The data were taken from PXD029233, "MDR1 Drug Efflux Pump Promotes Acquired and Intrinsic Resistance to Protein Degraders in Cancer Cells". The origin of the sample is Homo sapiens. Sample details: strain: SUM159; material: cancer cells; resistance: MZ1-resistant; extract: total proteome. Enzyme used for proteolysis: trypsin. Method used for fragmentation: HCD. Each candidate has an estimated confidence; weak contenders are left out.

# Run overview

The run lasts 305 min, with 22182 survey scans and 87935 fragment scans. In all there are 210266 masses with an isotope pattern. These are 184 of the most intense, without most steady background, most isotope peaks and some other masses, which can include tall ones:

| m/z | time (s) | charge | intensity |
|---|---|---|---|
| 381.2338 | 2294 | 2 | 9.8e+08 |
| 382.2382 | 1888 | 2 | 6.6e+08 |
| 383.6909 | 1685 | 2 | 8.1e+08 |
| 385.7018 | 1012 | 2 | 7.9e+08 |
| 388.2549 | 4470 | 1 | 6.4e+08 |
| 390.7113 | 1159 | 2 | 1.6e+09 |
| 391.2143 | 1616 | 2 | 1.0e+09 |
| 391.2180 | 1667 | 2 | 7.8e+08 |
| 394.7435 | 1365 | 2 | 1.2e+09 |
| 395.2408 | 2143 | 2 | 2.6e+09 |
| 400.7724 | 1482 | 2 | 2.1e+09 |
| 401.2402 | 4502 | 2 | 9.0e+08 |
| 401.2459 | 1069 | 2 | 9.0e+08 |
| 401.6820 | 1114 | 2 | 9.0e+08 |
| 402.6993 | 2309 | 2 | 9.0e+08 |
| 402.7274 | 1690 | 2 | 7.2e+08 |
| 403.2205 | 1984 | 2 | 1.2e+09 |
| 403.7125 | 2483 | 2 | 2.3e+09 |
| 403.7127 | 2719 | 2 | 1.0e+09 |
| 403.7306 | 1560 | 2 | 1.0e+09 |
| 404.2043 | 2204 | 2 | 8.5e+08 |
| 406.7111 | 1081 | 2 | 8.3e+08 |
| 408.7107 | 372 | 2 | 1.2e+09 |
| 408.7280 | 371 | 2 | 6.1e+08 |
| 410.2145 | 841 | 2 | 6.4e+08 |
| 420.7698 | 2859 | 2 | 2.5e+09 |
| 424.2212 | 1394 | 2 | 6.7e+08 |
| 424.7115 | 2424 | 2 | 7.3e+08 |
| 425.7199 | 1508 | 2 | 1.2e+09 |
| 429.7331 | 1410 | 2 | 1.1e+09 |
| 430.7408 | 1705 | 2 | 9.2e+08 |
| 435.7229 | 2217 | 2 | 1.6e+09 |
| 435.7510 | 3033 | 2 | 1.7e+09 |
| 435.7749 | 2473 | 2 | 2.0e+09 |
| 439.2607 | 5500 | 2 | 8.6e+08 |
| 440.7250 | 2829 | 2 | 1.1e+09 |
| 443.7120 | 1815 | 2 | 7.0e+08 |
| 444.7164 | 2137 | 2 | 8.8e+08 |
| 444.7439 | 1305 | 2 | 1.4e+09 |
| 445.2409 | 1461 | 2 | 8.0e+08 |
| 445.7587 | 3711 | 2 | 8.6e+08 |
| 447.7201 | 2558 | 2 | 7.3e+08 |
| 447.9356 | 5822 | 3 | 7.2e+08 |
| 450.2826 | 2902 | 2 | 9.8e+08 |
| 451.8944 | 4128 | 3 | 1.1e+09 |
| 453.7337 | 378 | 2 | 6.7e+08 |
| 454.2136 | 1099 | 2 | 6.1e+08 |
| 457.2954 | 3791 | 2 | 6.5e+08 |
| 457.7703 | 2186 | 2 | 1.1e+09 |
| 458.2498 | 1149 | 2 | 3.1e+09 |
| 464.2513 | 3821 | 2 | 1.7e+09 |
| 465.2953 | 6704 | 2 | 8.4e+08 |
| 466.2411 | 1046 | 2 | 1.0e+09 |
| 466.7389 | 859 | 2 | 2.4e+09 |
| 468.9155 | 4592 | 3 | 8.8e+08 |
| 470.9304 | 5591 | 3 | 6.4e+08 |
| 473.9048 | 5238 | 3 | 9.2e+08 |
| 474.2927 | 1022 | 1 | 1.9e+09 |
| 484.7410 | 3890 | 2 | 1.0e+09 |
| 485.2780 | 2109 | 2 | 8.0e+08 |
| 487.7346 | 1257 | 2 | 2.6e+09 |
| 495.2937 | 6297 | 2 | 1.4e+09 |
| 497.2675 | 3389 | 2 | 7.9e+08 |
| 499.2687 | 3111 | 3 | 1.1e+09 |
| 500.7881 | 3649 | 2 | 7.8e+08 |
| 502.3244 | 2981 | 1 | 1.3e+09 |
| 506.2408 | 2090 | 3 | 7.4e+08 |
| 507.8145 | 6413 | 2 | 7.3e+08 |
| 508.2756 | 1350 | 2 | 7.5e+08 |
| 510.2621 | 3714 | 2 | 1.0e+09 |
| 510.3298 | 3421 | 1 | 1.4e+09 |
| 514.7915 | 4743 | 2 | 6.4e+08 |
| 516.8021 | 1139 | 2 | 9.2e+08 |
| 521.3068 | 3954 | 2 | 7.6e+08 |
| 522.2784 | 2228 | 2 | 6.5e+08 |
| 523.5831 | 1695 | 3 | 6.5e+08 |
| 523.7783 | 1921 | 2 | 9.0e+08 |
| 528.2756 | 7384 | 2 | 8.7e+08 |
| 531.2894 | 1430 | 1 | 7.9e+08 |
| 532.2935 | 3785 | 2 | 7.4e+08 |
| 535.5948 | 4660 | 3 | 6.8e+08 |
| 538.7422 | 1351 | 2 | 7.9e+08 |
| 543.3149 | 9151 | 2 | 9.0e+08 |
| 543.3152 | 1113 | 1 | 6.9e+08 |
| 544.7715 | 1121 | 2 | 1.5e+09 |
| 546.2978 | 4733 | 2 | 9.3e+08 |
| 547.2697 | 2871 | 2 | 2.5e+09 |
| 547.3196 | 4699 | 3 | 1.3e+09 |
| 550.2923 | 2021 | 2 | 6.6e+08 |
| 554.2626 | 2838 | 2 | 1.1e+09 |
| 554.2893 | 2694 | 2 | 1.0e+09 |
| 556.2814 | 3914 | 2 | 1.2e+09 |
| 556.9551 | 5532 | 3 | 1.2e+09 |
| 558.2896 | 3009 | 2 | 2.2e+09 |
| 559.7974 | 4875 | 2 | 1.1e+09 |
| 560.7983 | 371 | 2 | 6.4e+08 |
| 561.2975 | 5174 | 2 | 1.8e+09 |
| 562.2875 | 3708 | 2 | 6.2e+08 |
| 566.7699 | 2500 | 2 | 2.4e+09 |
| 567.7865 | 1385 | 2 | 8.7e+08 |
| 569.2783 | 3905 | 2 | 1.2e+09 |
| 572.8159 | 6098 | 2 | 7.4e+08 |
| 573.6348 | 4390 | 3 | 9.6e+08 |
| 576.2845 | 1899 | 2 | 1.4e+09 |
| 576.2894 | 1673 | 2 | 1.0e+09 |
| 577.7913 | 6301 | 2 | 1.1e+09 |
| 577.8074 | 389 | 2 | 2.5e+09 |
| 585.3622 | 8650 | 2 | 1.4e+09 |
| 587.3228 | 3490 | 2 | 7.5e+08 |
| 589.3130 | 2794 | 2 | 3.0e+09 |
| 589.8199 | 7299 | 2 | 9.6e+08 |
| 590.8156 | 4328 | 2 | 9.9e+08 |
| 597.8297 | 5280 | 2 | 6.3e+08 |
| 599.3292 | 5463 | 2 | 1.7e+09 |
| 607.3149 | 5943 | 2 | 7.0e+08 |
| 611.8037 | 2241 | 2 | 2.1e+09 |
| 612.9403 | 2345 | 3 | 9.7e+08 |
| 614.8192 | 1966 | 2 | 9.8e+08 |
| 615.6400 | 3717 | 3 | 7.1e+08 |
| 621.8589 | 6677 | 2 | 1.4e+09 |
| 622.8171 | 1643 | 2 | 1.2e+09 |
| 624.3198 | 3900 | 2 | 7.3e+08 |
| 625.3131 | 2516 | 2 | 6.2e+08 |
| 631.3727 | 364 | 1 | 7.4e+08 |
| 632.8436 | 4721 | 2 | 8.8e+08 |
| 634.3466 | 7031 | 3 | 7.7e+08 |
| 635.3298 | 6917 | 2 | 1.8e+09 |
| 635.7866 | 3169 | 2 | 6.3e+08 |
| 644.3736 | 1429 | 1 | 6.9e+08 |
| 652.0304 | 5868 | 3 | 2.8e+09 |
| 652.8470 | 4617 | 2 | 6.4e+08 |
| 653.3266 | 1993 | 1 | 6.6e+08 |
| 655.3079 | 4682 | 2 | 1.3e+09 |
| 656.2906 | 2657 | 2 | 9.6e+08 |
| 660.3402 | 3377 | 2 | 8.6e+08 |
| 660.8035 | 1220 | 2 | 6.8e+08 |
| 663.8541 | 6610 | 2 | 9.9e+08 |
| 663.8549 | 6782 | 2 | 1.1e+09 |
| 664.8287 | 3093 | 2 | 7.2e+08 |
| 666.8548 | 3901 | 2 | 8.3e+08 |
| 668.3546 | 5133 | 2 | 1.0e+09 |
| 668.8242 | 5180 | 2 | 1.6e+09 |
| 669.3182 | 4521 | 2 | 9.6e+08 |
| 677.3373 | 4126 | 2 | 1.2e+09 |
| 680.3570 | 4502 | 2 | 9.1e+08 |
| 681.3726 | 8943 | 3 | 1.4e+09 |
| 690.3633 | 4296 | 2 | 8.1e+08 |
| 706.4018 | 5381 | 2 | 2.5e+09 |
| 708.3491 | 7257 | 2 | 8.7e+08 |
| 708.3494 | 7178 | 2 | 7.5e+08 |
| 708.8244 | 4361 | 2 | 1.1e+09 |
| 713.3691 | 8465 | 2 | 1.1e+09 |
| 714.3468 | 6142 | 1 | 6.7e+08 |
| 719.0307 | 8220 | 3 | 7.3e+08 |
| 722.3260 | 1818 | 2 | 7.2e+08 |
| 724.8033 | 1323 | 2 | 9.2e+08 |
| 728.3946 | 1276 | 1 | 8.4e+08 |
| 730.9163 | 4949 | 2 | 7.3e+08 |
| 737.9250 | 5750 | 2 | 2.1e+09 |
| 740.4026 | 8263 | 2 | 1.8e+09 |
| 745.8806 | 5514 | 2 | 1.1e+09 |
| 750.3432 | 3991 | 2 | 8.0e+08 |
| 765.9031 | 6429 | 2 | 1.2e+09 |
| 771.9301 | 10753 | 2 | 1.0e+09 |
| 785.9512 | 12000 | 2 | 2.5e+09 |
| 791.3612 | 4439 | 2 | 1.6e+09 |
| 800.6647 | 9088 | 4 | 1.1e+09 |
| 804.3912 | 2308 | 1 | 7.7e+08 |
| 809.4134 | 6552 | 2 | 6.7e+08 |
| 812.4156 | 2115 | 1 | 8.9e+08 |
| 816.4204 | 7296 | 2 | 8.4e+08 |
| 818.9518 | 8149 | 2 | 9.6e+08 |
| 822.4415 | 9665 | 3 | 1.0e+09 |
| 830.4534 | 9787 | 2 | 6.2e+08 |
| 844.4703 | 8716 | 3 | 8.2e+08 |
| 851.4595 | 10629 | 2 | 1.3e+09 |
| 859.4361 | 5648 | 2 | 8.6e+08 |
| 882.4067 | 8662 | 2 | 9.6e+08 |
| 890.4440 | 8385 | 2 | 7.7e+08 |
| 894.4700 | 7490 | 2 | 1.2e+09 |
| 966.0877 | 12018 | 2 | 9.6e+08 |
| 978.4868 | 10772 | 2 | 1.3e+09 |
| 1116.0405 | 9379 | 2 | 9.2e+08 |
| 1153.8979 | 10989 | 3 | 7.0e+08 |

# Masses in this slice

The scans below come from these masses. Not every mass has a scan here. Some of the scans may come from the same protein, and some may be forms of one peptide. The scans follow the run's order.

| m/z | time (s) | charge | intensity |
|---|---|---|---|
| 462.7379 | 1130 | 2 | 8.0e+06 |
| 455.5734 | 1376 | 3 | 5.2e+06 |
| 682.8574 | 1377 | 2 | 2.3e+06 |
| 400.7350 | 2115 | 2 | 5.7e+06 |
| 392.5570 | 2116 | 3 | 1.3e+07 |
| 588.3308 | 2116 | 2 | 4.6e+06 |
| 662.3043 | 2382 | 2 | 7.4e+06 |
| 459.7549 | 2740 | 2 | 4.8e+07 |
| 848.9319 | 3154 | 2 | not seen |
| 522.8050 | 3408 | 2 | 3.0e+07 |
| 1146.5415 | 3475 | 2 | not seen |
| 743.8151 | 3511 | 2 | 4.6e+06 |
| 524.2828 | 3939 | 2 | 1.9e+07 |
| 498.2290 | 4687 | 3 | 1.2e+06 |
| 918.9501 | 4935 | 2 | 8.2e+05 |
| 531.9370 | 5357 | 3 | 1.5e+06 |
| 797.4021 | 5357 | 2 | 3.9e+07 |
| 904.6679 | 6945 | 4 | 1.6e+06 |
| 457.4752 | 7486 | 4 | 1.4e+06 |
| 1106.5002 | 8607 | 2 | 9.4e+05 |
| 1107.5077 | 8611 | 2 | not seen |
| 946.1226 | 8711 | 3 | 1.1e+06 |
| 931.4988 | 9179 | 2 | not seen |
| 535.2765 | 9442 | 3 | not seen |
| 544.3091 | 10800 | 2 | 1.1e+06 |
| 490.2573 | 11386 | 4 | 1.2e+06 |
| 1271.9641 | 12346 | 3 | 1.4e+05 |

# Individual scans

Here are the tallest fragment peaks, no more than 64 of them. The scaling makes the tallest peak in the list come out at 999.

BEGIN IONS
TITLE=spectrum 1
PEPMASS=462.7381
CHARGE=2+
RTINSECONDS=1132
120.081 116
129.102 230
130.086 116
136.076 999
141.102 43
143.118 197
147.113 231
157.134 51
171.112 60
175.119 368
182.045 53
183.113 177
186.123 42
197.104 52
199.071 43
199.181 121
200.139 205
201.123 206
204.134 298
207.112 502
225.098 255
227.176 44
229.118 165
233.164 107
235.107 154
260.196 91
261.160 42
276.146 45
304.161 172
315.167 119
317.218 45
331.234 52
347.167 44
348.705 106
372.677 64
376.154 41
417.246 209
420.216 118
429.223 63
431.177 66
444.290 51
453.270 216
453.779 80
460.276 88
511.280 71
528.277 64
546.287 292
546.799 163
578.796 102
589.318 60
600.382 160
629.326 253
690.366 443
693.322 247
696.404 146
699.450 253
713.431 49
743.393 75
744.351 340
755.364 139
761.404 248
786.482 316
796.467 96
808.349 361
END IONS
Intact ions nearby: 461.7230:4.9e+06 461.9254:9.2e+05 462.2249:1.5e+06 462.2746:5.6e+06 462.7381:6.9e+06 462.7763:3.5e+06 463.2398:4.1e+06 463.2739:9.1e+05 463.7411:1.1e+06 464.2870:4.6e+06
Identified fragments:
- 129.102: y1-H2O
- 130.086: y1-NH3
- 136.076: Imm-Y
- 147.113: y1
- 207.112: a2
- 235.107: b2
- 260.196: y2
- 331.234: y3
- 431.177: internal-ATEE
- 460.276: y4
- 589.318: y5
- 690.366: y6
- 743.393: y7-H2O
- 761.404: y7
Best hit: YATEEALK [0.99]

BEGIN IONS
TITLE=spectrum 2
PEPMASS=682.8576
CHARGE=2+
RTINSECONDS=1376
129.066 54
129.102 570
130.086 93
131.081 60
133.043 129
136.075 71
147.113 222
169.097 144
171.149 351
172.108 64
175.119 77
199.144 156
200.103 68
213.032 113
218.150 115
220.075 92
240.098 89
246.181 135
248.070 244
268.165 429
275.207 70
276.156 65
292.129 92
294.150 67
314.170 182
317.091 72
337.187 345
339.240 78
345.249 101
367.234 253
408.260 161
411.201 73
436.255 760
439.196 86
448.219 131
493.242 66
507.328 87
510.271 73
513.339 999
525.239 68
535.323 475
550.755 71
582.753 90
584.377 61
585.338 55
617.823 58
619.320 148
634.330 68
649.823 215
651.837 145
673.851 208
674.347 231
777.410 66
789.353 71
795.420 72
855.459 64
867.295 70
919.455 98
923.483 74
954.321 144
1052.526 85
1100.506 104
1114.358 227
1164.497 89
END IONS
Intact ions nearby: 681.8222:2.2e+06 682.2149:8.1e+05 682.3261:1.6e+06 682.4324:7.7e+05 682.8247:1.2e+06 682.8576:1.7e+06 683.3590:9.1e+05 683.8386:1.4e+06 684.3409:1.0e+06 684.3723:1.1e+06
Identified fragments:
- 129.102: y1-H2O
- 130.086: y1-NH3
- 136.075: Imm-Y
- 147.113: y1
- 172.108: a2
- 200.103: b2
- 275.207: y2
- 673.851: precursor-H2O++
- 674.347: precursor-NH3++
- 777.410: y6-H2O
- 795.420: y6
- 923.483: y7
- 1052.526: y8
Best hit: QALEQYEEVKK [0.90]

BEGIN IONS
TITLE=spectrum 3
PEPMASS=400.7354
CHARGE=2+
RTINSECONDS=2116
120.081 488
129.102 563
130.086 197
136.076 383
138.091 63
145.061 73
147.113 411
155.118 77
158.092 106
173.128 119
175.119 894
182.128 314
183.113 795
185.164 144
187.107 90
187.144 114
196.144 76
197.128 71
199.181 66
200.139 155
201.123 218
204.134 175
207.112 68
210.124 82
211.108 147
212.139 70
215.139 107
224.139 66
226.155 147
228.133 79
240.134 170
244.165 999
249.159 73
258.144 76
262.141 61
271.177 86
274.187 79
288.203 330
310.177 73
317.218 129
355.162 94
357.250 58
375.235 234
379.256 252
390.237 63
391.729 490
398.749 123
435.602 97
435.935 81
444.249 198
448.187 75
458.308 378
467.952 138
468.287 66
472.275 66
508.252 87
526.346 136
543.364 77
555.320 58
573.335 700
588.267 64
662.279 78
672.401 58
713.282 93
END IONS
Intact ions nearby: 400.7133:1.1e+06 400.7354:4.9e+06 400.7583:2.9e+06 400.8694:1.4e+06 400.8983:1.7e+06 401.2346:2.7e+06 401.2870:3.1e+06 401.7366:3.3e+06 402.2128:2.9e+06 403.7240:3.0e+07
Identified fragments:
- 158.092: y1-NH3
- 175.119: y1
- 200.139: a2
- 210.124: b2-H2O
- 211.108: b2-NH3
- 228.133: b2
- 271.177: y2-NH3
- 288.203: y2
- 391.729: precursor-H2O++
- 458.308: y4
- 555.320: y5-H2O
- 573.335: y5
- 672.401: y6
Best hit: QVDGLIR [0.98]

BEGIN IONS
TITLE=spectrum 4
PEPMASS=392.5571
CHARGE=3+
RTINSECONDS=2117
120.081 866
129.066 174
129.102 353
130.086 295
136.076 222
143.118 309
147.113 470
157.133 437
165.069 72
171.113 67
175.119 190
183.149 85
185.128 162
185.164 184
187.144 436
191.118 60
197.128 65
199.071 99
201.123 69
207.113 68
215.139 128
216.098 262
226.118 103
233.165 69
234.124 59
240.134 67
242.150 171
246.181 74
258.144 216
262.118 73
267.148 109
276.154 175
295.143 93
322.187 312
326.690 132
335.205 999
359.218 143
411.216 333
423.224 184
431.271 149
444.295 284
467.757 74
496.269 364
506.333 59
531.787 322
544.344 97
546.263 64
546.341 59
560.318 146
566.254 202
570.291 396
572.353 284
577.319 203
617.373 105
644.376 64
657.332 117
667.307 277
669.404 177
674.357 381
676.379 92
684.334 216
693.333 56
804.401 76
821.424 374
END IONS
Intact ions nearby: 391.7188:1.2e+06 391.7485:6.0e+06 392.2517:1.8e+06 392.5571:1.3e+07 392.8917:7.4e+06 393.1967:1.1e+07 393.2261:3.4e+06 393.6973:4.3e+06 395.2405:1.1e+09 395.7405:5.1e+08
Identified fragments:
- 120.081: Imm-F
- 129.102: y1-H2O
- 130.086: y1-NH3
- 147.113: y1
- 157.133: a2
- 185.128: b2
- 242.150: b3
- 411.216: y6++
- 431.271: y3
- 467.757: y7++
- 496.269: y8++
- 531.787: y9++
- 560.318: y4
- 657.332: y5-NH3
- 674.357: y5
- 804.401: y6-NH3
- 821.424: y6
Best hit: LAGLFNEQRK [0.99]

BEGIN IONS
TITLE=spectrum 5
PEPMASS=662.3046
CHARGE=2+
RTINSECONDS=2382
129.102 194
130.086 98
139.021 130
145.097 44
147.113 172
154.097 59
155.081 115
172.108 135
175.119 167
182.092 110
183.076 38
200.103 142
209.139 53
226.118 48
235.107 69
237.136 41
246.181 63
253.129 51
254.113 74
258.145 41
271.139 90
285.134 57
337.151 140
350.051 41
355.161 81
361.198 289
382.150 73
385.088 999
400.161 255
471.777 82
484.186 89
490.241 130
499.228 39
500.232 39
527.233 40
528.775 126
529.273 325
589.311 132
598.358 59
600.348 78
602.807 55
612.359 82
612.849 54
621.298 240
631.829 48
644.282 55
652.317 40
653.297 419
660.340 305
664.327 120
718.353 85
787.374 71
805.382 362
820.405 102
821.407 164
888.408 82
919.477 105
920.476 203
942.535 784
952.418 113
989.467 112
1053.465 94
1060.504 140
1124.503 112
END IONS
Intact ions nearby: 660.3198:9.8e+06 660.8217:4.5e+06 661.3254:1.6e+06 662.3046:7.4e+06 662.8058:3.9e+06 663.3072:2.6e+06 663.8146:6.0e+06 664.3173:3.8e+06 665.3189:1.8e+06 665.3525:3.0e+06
Identified fragments:
- 172.108: a2
- 175.119: y1
- 182.092: b2-H2O
- 183.076: b2-NH3
- 200.103: b2
- 253.129: b3-H2O
- 254.113: b3-NH3
- 271.139: b3
- 355.161: b4-NH3
- 361.198: y2
- 490.241: y3
- 527.233: y8++
- 589.311: y4
- 653.297: precursor-H2O++
- 718.353: y5
- 787.374: y6-H2O
- 805.382: y6
- 952.418: y7
- 989.467: y8-CH4SO
- 1053.465: y8
- 1060.504: y9-CH4SO
- 1124.503: y9
Best hit: QAATM(+15.99)SEVEWR [0.99]

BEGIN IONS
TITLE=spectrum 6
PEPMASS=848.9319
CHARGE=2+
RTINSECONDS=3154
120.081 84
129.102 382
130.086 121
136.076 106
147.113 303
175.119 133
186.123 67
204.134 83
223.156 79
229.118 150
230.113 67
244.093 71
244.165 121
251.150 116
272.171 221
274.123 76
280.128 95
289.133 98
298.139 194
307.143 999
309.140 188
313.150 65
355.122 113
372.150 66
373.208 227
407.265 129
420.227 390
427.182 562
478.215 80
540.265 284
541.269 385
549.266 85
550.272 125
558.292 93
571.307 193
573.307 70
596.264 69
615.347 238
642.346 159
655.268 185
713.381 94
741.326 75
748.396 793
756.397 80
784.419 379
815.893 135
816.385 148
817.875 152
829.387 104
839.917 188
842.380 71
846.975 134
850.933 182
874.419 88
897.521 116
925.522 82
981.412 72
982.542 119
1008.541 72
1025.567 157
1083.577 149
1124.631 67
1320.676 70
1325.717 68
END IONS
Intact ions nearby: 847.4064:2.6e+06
Identified fragments:
- 129.102: y1-H2O
- 130.086: y1-NH3
- 147.113: y1
- 244.093: b2
- 355.122: b3-NH3
- 372.150: b3
- 373.208: y3
- 571.307: y5
- 642.346: y6
- 655.268: b6-NH3
- 713.381: y7
- 784.419: y8
- 839.917: precursor-H2O++
- 1008.541: y10-NH3
- 1025.567: y10
- 1124.631: y11
- 1325.717: y13
Best hit: QDQSNVQIAAAPTPEK [0.99]

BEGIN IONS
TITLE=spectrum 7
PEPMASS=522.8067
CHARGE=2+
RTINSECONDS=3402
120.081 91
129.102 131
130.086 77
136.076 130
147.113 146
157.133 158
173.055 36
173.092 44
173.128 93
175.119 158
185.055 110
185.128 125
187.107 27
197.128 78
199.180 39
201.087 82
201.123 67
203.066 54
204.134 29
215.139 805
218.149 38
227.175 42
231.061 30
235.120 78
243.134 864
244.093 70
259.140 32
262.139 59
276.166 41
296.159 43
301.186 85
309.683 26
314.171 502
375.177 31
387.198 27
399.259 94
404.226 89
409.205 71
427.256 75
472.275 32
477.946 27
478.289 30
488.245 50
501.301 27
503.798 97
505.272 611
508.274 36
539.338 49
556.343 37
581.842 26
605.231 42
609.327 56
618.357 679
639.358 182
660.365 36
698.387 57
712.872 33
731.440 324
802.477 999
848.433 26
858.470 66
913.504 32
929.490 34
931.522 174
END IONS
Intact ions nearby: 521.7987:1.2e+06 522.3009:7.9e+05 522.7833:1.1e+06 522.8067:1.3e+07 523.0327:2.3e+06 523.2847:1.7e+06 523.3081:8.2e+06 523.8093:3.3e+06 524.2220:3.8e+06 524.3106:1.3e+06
Identified fragments:
- 157.133: internal-AL-CO
- 173.092: internal-EA-CO
- 175.119: y1
- 185.128: internal-AL
- 199.180: internal-LI-CO
- 201.087: internal-EA
- 215.139: a2
- 227.175: internal-LI
- 243.134: b2
- 259.140: y2-NH3
- 276.166: y2
- 296.159: b3-H2O
- 309.683: y5++
- 314.171: b3
- 387.198: y3-NH3
- 399.259: a4
- 404.226: y3
- 427.256: b4
- 488.245: y4-NH3
- 505.272: y4
- 618.357: y5
- 731.440: y6
- 802.477: y7
- 913.504: y8-H2O
- 931.522: y8
Best hit: LEALITQTR [0.99]

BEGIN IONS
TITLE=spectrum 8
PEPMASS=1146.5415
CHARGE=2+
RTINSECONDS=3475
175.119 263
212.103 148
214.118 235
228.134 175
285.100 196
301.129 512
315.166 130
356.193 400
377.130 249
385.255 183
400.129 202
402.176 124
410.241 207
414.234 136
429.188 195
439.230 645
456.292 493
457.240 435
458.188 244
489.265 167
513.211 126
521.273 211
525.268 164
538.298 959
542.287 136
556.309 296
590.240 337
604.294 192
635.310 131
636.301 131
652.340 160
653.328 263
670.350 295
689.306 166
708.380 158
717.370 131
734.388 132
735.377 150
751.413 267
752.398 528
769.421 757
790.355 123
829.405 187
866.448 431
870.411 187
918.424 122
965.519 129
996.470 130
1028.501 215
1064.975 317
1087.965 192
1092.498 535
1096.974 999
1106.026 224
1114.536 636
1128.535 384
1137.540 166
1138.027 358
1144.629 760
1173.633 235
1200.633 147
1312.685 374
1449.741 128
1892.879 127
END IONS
Identified fragments:
- 175.119: y1
- 285.100: b2
- 385.255: y3
- 400.129: b3
- 456.292: y4
- 513.211: b4
- 652.340: y12-H2O++
- 708.380: y6
- 866.448: y8
- 965.519: y9
- 1114.536: precursor-CH4SO++
- 1137.540: precursor-H2O++
- 1138.027: precursor-NH3++
- 1449.741: y13
Best hit: M(+15.99)HDLNTDQENLVGTHDAPIR [0.99]

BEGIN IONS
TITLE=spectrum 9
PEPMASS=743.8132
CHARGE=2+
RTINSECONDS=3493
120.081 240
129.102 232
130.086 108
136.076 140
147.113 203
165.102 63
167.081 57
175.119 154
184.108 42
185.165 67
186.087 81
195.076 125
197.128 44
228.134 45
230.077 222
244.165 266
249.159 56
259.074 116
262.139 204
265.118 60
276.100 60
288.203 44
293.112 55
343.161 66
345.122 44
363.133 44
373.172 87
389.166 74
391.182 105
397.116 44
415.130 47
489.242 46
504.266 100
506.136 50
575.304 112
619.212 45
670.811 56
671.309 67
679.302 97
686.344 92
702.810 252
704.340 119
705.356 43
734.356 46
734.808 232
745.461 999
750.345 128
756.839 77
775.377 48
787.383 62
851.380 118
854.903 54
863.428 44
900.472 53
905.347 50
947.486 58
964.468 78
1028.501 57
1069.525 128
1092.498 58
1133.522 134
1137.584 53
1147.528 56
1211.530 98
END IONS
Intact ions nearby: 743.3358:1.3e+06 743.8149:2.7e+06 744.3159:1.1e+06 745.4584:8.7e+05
Identified fragments:
- 129.102: y1-H2O
- 130.086: y1-NH3
- 147.113: y1
- 259.074: b2-NH3
- 262.139: y2
- 276.100: b2
- 345.122: b3-H2O
- 363.133: b3
- 373.172: y3-H2O
- 391.182: y3
- 504.266: y4
- 506.136: b4-NH3
- 575.304: y5
- 619.212: b5-NH3
- 686.344: y6-H2O
- 704.340: y6
- 734.808: precursor-H2O++
- 787.383: y7-CH4SO
- 851.380: y7
- 900.472: y8-CH4SO
- 964.468: y8
- 1147.528: y10-CH4SO
- 1211.530: y10
Best hit: QM(+15.99)SC(+57.02)LM(+15.99)EALEDK [0.99]

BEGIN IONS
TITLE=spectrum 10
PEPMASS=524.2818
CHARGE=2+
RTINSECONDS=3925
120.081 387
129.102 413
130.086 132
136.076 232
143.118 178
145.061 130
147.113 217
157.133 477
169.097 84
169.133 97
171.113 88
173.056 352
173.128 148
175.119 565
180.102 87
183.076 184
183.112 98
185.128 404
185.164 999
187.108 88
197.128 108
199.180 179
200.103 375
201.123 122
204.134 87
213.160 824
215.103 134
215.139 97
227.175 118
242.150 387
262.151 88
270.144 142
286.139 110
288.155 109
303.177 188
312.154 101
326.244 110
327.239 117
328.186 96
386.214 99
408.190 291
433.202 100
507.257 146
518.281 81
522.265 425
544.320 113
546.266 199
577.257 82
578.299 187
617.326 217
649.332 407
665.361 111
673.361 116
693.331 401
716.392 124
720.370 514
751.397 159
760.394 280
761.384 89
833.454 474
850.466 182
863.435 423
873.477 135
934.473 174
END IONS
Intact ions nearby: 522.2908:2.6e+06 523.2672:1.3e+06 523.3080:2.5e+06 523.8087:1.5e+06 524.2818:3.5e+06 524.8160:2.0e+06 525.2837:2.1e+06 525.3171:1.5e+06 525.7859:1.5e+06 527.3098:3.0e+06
Relative to scan 4, this peptide measures about 128.10 Da lighter. Recurring here: that scan's b2 and b3. Shifted by that mass: that scan's y3 to 303.177 (y2 here), y5 to 546.266 (y4 here), y6 to 693.331 (y5 here).
Identified fragments:
- 120.081: Imm-F
- 157.133: a2
- 175.119: y1
- 185.128: b2
- 242.150: b3
- 303.177: y2
- 546.266: y4
- 693.331: y5
- 863.435: y7
- 934.473: y8
Best hit: LAGLFNEQR [0.99]
Likely co-fragmented peptide: VLLAAAVC(+57.02)TK, charge 2, m/z 523.31; its peaks: y1 147.113, b2 213.160, b3 326.244, y3 408.190, y4 507.257, y5 578.299, y6 649.332, y7 720.370, y8 833.454

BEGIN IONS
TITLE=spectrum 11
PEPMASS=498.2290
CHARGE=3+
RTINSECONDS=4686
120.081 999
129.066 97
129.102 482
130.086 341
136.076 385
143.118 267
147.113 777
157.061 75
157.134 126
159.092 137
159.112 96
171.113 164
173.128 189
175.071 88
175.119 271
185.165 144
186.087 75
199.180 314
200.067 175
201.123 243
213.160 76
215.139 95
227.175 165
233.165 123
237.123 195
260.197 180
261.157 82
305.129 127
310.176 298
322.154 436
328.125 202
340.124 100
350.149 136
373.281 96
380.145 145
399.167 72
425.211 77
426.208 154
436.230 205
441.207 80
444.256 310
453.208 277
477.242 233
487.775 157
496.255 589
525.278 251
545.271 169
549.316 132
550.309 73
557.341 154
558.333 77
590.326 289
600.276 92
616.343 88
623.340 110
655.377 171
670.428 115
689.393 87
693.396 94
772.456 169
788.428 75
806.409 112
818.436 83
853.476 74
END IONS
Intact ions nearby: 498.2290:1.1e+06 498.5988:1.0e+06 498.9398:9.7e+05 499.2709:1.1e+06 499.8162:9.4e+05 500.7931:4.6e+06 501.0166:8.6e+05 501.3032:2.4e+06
Identified fragments:
- 120.081: Imm-F
- 129.102: y1-H2O
- 130.086: y1-NH3
- 147.113: y1
- 159.092: Imm-W
- 340.124: b3
- 399.167: internal-PWD
- 425.211: a4
- 453.208: b4
- 545.271: y4
- 600.276: b5
Best hit: HSDLFSSSSPWDK [0.90]

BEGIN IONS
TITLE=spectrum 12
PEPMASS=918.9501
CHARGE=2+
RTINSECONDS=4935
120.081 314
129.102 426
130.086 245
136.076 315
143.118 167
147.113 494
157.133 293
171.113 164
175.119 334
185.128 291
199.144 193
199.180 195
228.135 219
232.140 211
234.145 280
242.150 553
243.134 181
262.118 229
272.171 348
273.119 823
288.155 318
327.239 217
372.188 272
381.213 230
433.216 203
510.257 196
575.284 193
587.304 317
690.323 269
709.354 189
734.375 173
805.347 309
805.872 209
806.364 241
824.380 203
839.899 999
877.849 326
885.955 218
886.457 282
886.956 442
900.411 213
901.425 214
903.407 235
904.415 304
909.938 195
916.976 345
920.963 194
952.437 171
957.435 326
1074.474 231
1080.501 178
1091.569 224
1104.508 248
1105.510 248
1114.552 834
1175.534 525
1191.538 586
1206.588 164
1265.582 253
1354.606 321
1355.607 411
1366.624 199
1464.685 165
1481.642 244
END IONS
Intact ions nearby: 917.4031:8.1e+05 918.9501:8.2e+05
Identified fragments:
- 120.081: Imm-F
- 129.102: y1-H2O
- 130.086: y1-NH3
- 147.113: y1
- 157.133: a2
- 185.128: b2
- 234.145: y2
- 242.150: b3
- 381.213: y3
- 510.257: y4
- 709.354: y6
- 806.364: y7-H2O
- 824.380: y7
- 909.938: precursor-NH3++
- 952.437: y8
- 1080.501: y9
- 1191.538: y10-NH3
- 1265.582: y11
- 1366.624: y12
- 1481.642: y13
Best hit: ALGLDTGQQQDAQEFSK selected as M+1 [0.90]

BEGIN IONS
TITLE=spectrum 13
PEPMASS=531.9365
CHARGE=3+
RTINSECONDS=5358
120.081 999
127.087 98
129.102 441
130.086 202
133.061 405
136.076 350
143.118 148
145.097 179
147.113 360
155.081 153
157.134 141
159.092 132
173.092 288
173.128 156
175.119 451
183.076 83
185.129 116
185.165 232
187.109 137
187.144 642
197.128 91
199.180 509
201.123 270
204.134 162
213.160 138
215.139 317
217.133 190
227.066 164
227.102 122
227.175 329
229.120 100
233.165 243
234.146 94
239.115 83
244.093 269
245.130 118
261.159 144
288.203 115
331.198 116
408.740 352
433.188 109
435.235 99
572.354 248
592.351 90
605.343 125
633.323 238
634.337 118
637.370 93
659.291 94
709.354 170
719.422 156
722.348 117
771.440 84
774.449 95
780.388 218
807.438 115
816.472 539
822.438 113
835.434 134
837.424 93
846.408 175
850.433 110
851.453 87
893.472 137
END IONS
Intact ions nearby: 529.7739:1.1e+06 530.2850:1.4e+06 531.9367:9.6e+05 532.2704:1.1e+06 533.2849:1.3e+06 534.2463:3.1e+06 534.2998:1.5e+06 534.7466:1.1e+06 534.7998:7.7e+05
Identified fragments:
- 120.081: Imm-F
- 129.102: y1-H2O
- 130.086: y1-NH3
- 147.113: y1
- 234.146: y2
- 433.188: b5
- 659.291: b7
- 709.354: y6
- 822.438: y7
Best hit: FGGGNPELLTQM(+15.99)VSK [0.90]

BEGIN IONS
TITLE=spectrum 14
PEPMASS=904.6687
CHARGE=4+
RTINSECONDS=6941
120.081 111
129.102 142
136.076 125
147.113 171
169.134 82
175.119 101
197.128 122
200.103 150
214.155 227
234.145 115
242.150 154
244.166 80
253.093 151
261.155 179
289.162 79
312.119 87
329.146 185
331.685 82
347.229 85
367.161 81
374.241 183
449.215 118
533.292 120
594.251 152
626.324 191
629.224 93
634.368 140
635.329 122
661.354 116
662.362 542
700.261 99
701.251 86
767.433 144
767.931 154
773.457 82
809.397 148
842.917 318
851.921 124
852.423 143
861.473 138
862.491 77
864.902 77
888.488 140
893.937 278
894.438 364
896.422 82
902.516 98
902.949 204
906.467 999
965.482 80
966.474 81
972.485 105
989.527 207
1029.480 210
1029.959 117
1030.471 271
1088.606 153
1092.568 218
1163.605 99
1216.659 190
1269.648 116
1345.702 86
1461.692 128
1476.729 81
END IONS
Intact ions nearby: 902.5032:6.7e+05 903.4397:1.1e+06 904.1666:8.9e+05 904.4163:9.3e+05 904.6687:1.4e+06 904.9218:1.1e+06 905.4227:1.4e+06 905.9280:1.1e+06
Identified fragments:
- 120.081: Imm-F
- 136.076: Imm-Y
- 169.134: a2
- 175.119: y1
- 197.128: b2
- 289.162: y2
- 331.685: y5++
- 449.215: b4
- 662.362: y5
- 809.397: y6
- 965.482: y8-CH4SO
- 1029.480: y8
- 1029.959: b18++
Best hit: VPHDPVALEEHFRDDDEGPVSNQGYM(+15.99)PYLNR selected as M+3 [0.65]; or VPHDPVALEEHFRDDDEGPVSN(+0.98)QGYM(+15.99)PYLNR selected as M+2 [0.20]; or VPHDPVALEEHFRDDDEGPVSNQ(+0.98)GYM(+15.99)PYLNR selected as M+2 [0.05]
Deamidation and a 13C precursor both add about 1 Da.

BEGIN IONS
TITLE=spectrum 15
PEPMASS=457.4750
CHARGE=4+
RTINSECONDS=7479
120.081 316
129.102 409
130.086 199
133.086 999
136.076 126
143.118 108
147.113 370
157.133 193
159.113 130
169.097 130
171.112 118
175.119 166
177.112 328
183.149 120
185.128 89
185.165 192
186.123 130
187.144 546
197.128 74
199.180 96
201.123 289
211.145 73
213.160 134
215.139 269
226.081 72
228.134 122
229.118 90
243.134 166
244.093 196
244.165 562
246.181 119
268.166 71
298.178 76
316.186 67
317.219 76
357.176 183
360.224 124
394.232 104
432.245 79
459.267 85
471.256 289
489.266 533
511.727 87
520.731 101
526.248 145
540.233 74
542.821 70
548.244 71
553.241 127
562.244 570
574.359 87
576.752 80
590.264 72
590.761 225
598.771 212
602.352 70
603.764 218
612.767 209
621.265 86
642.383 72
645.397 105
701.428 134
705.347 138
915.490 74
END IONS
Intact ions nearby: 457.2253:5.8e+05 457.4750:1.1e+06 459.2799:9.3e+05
Identified fragments:
- 120.081: Imm-F
- 129.102: y1-H2O
- 130.086: y1-NH3
- 147.113: y1
- 471.256: b4
- 511.727: y9++
- 705.347: b6
Best hit: KEVNFSVDQNTSSENK selected as M+1 [0.50]

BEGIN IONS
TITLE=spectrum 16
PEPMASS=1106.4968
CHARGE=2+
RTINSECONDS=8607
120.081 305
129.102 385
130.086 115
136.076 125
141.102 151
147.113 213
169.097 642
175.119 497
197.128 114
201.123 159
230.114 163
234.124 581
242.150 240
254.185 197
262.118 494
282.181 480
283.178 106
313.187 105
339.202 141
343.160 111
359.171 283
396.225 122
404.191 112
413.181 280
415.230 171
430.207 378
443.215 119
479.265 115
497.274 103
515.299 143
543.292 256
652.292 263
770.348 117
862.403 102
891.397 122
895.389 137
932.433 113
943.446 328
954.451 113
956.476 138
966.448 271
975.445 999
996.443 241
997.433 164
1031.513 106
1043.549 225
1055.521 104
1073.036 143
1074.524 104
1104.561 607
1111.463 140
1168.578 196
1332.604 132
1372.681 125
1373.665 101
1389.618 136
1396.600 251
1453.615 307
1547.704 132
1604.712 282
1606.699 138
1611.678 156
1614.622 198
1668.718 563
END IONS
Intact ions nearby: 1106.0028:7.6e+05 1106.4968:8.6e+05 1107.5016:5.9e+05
Identified fragments:
- 120.081: Imm-F
- 141.102: internal-PA-CO
- 169.097: internal-PA
- 175.119: y1
- 234.124: a2
- 242.150: internal-AIG
- 262.118: b2
- 282.181: internal-PAI
- 339.202: internal-PAIG
- 343.160: internal-GPTS
- 359.171: b3
- 396.225: internal-PAIGG
- 413.181: b4-NH3
- 430.207: b4
- 497.274: internal-PAIGGT
- 515.299: a5
- 543.292: b5
- 652.292: y5
- 891.397: y17++
- 895.389: y7
- 932.433: y8-CH4SO
- 943.446: y19-CH4SO++
- 966.448: y19-H2O++
- 975.445: y19++
- 996.443: y8
- 1111.463: y9
- 1332.604: y12-CH4SO
- 1389.618: y13-CH4SO
- 1396.600: y12
- 1453.615: y13
- 1604.712: y16-CH4SO
- 1611.678: y15
- 1668.718: y16
Best hit: NFPAIGGTGPTSDTGWGC(+57.02)M(+15.99)LR selected as M+1 [0.99]

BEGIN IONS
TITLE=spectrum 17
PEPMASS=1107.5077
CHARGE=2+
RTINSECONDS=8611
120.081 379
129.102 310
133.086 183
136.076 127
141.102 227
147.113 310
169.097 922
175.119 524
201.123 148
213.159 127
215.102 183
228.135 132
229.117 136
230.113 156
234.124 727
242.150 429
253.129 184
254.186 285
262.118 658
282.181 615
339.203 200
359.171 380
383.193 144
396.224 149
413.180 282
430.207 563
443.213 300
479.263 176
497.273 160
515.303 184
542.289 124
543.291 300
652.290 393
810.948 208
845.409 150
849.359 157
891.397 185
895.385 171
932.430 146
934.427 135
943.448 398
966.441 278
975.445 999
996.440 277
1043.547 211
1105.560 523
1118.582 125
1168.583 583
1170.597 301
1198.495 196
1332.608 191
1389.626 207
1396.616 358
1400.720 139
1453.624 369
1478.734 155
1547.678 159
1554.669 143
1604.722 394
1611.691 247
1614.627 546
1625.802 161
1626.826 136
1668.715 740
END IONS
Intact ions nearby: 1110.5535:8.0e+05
Identified fragments:
- 120.081: Imm-F
- 141.102: internal-PA-CO
- 169.097: internal-PA
- 175.119: y1
- 228.135: internal-IGG
- 234.124: a2
- 242.150: internal-AIG
- 262.118: b2
- 282.181: internal-PAI
- 339.203: internal-PAIG
- 359.171: b3
- 396.224: internal-PAIGG
- 413.180: b4-NH3
- 430.207: b4
- 497.273: internal-PAIGGT
- 543.291: b5
- 652.290: y5
- 891.397: y17++
- 895.385: y7
- 943.448: y19-CH4SO++
- 966.441: y19-H2O++
- 975.445: y19++
- 996.440: y8
- 1198.495: y10
- 1332.608: y12-CH4SO
- 1389.626: y13-CH4SO
- 1453.624: y13
- 1554.669: y14
- 1604.722: y16-CH4SO
- 1611.691: y15
- 1668.715: y16
Best hit: NFPAIGGTGPTSDTGWGC(+57.02)M(+15.99)LR selected as M+3 [0.99]

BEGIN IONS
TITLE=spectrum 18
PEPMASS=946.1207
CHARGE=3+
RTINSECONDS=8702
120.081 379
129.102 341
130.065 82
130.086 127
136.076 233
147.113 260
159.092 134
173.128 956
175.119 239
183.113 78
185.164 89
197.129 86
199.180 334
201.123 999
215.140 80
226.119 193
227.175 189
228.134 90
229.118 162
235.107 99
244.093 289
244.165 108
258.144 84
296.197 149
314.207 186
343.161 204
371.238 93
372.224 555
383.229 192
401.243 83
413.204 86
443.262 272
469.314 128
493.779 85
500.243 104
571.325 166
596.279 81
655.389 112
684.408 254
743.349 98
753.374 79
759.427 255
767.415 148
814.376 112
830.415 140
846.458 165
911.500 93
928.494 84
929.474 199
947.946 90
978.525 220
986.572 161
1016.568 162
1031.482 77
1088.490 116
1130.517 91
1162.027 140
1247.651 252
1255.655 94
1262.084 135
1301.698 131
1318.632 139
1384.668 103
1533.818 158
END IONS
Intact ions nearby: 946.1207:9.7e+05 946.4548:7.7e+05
Identified fragments:
- 120.081: Imm-F
- 129.102: y1-H2O
- 130.086: y1-NH3
- 147.113: y1
- 173.128: a2
- 183.113: b2-H2O
- 199.180: internal-II-CO
- 201.123: b2
- 226.119: internal-PQ
- 227.175: internal-II
- 228.134: internal-NI
- 244.093: internal-DQ
- 258.144: y2-NH3
- 296.197: b3-H2O
- 314.207: b3
- 372.224: y3
- 383.229: b4-H2O
- 401.243: b4
- 443.262: y4
- 571.325: y5
- 684.408: y6
- 1088.490: y18++
- 1162.027: y19++
- 1262.084: y21++
- 1318.632: y22++
Best hit: TVLSLFDEEEDKM(+15.99)EDQNIIQAPQK [0.90]

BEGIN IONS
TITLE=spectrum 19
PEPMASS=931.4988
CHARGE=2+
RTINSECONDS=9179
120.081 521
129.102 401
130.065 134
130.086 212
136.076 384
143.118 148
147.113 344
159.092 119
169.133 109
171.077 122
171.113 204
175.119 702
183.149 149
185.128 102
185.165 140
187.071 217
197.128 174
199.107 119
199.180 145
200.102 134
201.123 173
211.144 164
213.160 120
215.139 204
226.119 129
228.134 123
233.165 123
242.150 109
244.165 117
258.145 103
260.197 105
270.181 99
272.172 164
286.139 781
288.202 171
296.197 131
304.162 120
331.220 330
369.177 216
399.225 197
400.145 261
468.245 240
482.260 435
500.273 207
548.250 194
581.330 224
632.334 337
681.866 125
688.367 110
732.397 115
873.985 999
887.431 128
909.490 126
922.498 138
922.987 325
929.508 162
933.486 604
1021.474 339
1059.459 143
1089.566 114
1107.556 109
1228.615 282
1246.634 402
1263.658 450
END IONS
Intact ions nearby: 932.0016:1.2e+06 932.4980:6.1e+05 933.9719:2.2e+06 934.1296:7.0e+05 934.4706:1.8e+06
Identified fragments:
- 120.081: Imm-F
- 143.118: internal-AV-CO
- 169.133: internal-VP-CO
- 171.113: internal-AV
- 175.119: y1
- 185.165: internal-VI-CO
- 187.071: b2
- 197.128: internal-VP
- 200.102: internal-QA
- 201.123: internal-TV
- 213.160: internal-VI
- 215.139: internal-IT
- 258.145: a3
- 286.139: b3
- 296.197: internal-VPV
- 331.220: y2
- 399.225: b4
- 482.260: b5-H2O
- 500.273: b5
- 581.330: b6-H2O
- 632.334: y10++
- 681.866: y11++
- 732.397: y12++
- 873.985: y15++
- 922.498: precursor-H2O++
- 922.987: precursor-NH3++
- 1246.634: y10-NH3
- 1263.658: y10
Best hit: DAVITVPVFFNQAERR [0.99]

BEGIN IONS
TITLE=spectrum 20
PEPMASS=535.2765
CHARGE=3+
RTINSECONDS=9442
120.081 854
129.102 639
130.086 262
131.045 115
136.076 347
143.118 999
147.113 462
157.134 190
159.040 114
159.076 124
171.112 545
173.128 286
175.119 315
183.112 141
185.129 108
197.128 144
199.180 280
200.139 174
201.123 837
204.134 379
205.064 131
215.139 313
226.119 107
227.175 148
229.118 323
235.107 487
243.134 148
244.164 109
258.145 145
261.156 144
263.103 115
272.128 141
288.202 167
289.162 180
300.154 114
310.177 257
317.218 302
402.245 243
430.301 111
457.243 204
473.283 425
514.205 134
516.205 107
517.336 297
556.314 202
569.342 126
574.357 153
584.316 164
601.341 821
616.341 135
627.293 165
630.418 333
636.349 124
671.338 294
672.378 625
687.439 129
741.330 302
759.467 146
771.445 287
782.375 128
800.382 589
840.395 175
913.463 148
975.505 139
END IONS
Identified fragments:
- 143.118: a2
- 171.112: b2
- 175.119: y1
- 258.145: internal-SLG
- 289.162: y2
- 300.154: b3
- 402.245: y3
- 473.283: y4
- 584.316: y5-NH3
- 601.341: y5
- 672.378: y6
- 771.445: y7
- 975.505: y9
Best hit: GLEESLGM(+15.99)VAQALNR [0.99]

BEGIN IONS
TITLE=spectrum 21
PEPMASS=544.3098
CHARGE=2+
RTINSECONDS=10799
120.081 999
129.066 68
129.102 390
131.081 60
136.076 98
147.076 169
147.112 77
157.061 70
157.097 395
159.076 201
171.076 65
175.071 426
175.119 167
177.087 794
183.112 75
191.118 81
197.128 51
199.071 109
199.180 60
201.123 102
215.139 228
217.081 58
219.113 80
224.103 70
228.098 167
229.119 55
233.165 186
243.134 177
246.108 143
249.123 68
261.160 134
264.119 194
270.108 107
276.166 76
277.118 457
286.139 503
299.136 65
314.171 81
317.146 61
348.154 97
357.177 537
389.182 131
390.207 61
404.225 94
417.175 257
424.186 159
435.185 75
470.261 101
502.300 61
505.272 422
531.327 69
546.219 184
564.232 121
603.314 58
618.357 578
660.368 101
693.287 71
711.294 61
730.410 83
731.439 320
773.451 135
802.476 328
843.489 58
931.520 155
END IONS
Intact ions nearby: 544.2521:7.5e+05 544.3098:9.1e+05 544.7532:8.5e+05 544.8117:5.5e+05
Relative to scan 7, the neutral mass is about 43.01 Da heavier. Recurring here: scan 7's y1, y2, y3, y4, y5, y6, y7 and y8. Moved by the same mass: that scan's b2 to 286.139, b3 to 357.177, b4 to 470.261.
Identified fragments:
- 129.102: a1
- 157.097: b1
- 175.119: y1
- 276.166: y2
- 286.139: b2
- 314.171: internal-EAL
- 357.177: b3
- 404.225: y3
- 470.261: b4
- 505.272: y4
- 618.357: y5
- 731.439: y6
- 802.476: y7
- 931.520: y8
Best hit: (+43.01)-LEALITQTR [0.90]

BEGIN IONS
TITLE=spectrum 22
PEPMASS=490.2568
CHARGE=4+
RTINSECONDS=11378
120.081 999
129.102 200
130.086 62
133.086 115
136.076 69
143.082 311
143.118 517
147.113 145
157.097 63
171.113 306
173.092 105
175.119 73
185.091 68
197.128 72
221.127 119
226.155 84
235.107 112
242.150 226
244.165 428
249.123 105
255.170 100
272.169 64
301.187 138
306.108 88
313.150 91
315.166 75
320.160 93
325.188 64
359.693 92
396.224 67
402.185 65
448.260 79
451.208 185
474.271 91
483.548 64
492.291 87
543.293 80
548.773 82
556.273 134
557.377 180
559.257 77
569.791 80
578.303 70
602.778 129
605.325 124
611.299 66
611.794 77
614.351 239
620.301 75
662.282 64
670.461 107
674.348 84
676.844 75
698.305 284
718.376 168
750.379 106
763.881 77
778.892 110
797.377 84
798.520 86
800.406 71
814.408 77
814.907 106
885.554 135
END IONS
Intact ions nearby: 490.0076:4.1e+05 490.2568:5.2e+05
Identified fragments:
- 129.102: y1-H2O
- 130.086: y1-NH3
- 136.076: Imm-Y
- 147.113: y1
- 315.166: b3
- 605.325: y7
- 676.844: b12++
Best hit: DAKELVGYYIEASVAGSGK selected as M+1 [0.40]; or KPEKPLFSSASPQDSSPR [0.15]
More than one peptide fits the precursor and some of the fragments.

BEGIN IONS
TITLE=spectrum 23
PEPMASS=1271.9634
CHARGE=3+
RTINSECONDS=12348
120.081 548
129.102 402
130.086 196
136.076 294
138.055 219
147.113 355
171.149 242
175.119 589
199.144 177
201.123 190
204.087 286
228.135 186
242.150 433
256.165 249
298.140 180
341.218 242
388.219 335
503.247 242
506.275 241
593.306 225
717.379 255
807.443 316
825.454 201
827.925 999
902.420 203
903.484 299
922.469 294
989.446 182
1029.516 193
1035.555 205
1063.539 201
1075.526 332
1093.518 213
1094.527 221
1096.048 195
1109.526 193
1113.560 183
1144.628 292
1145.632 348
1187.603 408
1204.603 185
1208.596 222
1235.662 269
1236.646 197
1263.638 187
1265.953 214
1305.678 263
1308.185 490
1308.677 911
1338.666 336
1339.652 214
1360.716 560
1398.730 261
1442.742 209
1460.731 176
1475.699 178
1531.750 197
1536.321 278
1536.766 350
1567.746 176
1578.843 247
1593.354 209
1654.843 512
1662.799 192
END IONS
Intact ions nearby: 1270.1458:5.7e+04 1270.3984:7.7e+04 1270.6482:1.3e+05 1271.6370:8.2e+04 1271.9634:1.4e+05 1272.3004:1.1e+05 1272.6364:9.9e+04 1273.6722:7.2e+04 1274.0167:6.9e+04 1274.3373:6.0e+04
Identified fragments:
- 120.081: Imm-F
- 136.076: Imm-Y
- 171.149: a2
- 175.119: y1
- 199.144: b2
- 256.165: b3
- 506.275: y4
- 593.306: y5
- 807.443: y7
- 922.469: y8
- 1035.555: y9
- 1094.527: b10
- 1113.560: y19++
- 1235.662: y11
- 1265.953: precursor-H2O+++
- 1398.730: y12
- 1531.750: y26++
- 1662.799: y28++
Best hit: VVGYAFDQVDDHLQ(+0.98)TPYHETVYSLLDTLSPAYR [0.40]; or VVGYAFDQVDDHLQTPYHETVYSLLDTLSPAYR selected as M+1 [0.30]; or VVGYAFDQ(+0.98)VDDHLQTPYHETVYSLLDTLSPAYR [0.20]
Deamidation and a 13C precursor both add about 1 Da.

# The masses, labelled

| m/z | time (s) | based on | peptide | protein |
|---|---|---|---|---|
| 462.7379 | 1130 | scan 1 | YATEEALK | UBE2H |
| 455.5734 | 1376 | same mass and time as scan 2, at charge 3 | QALEQYEEVKK | SWAP70 |
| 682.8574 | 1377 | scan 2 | QALEQYEEVKK | SWAP70 |
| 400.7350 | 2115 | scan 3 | QVDGLIR | WASHC2A (or a close relative) |
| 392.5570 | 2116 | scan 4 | LAGLFNEQRK | HYOU1 |
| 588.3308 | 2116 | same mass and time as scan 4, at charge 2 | LAGLFNEQRK | HYOU1 |
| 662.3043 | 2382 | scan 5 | QAATM(+15.99)SEVEWR | SRP68 |
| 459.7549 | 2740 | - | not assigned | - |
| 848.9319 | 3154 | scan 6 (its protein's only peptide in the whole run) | QDQSNVQIAAAPTPEK | KNL1 (rests on one peptide) |
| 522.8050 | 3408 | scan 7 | LEALITQTR | SRP68 |
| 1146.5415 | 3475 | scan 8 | M(+15.99)HDLNTDQENLVGTHDAPIR | BUB3 |
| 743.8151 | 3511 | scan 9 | QM(+15.99)SC(+57.02)LM(+15.99)EALEDK | GLG1 |
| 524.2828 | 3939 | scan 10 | LAGLFNEQR | HYOU1 |
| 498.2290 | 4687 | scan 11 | HSDLFSSSSPWDK | WASHC2A (or a close relative) |
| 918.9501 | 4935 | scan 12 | ALGLDTGQQQDAQEFSK selected as M+1 | - |
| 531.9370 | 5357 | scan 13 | FGGGNPELLTQM(+15.99)VSK | HADHA |
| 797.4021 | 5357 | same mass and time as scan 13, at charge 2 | FGGGNPELLTQM(+15.99)VSK | HADHA |
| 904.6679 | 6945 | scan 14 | VPHDPVALEEHFRDDDEGPVSNQGYM(+15.99)PYLNR selected as M+3 (uncertain) | SWAP70 |
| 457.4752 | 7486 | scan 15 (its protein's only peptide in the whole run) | KEVNFSVDQNTSSENK selected as M+1 (only a guess) | KNL1, if the peptide is right (rests on one peptide) |
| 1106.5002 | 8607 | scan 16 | NFPAIGGTGPTSDTGWGC(+57.02)M(+15.99)LR selected as M+1 | ATG4B |
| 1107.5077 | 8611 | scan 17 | NFPAIGGTGPTSDTGWGC(+57.02)M(+15.99)LR selected as M+3 | ATG4B |
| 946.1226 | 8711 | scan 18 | TVLSLFDEEEDKM(+15.99)EDQNIIQAPQK | WASHC2A (or a close relative) |
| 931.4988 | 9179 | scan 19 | DAVITVPVFFNQAERR | HYOU1 |
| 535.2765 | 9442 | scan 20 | GLEESLGM(+15.99)VAQALNR | OVCA2 |
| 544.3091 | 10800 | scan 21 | (+43.01)-LEALITQTR | SRP68 |
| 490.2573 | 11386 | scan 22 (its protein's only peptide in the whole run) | DAKELVGYYIEASVAGSGK selected as M+1 (only a guess) | MYOM1, if the peptide is right (rests on one peptide) |
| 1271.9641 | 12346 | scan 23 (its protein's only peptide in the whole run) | VVGYAFDQVDDHLQ(+0.98)TPYHETVYSLLDTLSPAYR (uncertain) | GSKIP (rests on one peptide) |

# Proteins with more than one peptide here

- Scans 2 and 14: 2 peptides of Switch-associated protein 70 (SWAP70, Q9UH65). These scans cover residues 45-75 and 512-522 of its 585 residues.
- Scans 3, 11 and 18: 3 peptides of WASH complex subunit 2A (WASHC2A, Q641Q2). These scans cover residues 64-70, 779-791 and 799-822 of its 1341 residues. Each could also come from a close relative.
- Scans 4, 10 and 19: 3 peptides of Hypoxia up-regulated protein 1 (HYOU1, Q9Y4L1). These scans cover residues 171-186 and 283-292 of its 999 residues.
- Scans 5, 7 and 21: 2 peptides of Signal recognition particle subunit SRP68 (SRP68, Q9UHB9). These scans cover residues 278-286 and 289-299 of its 627 residues.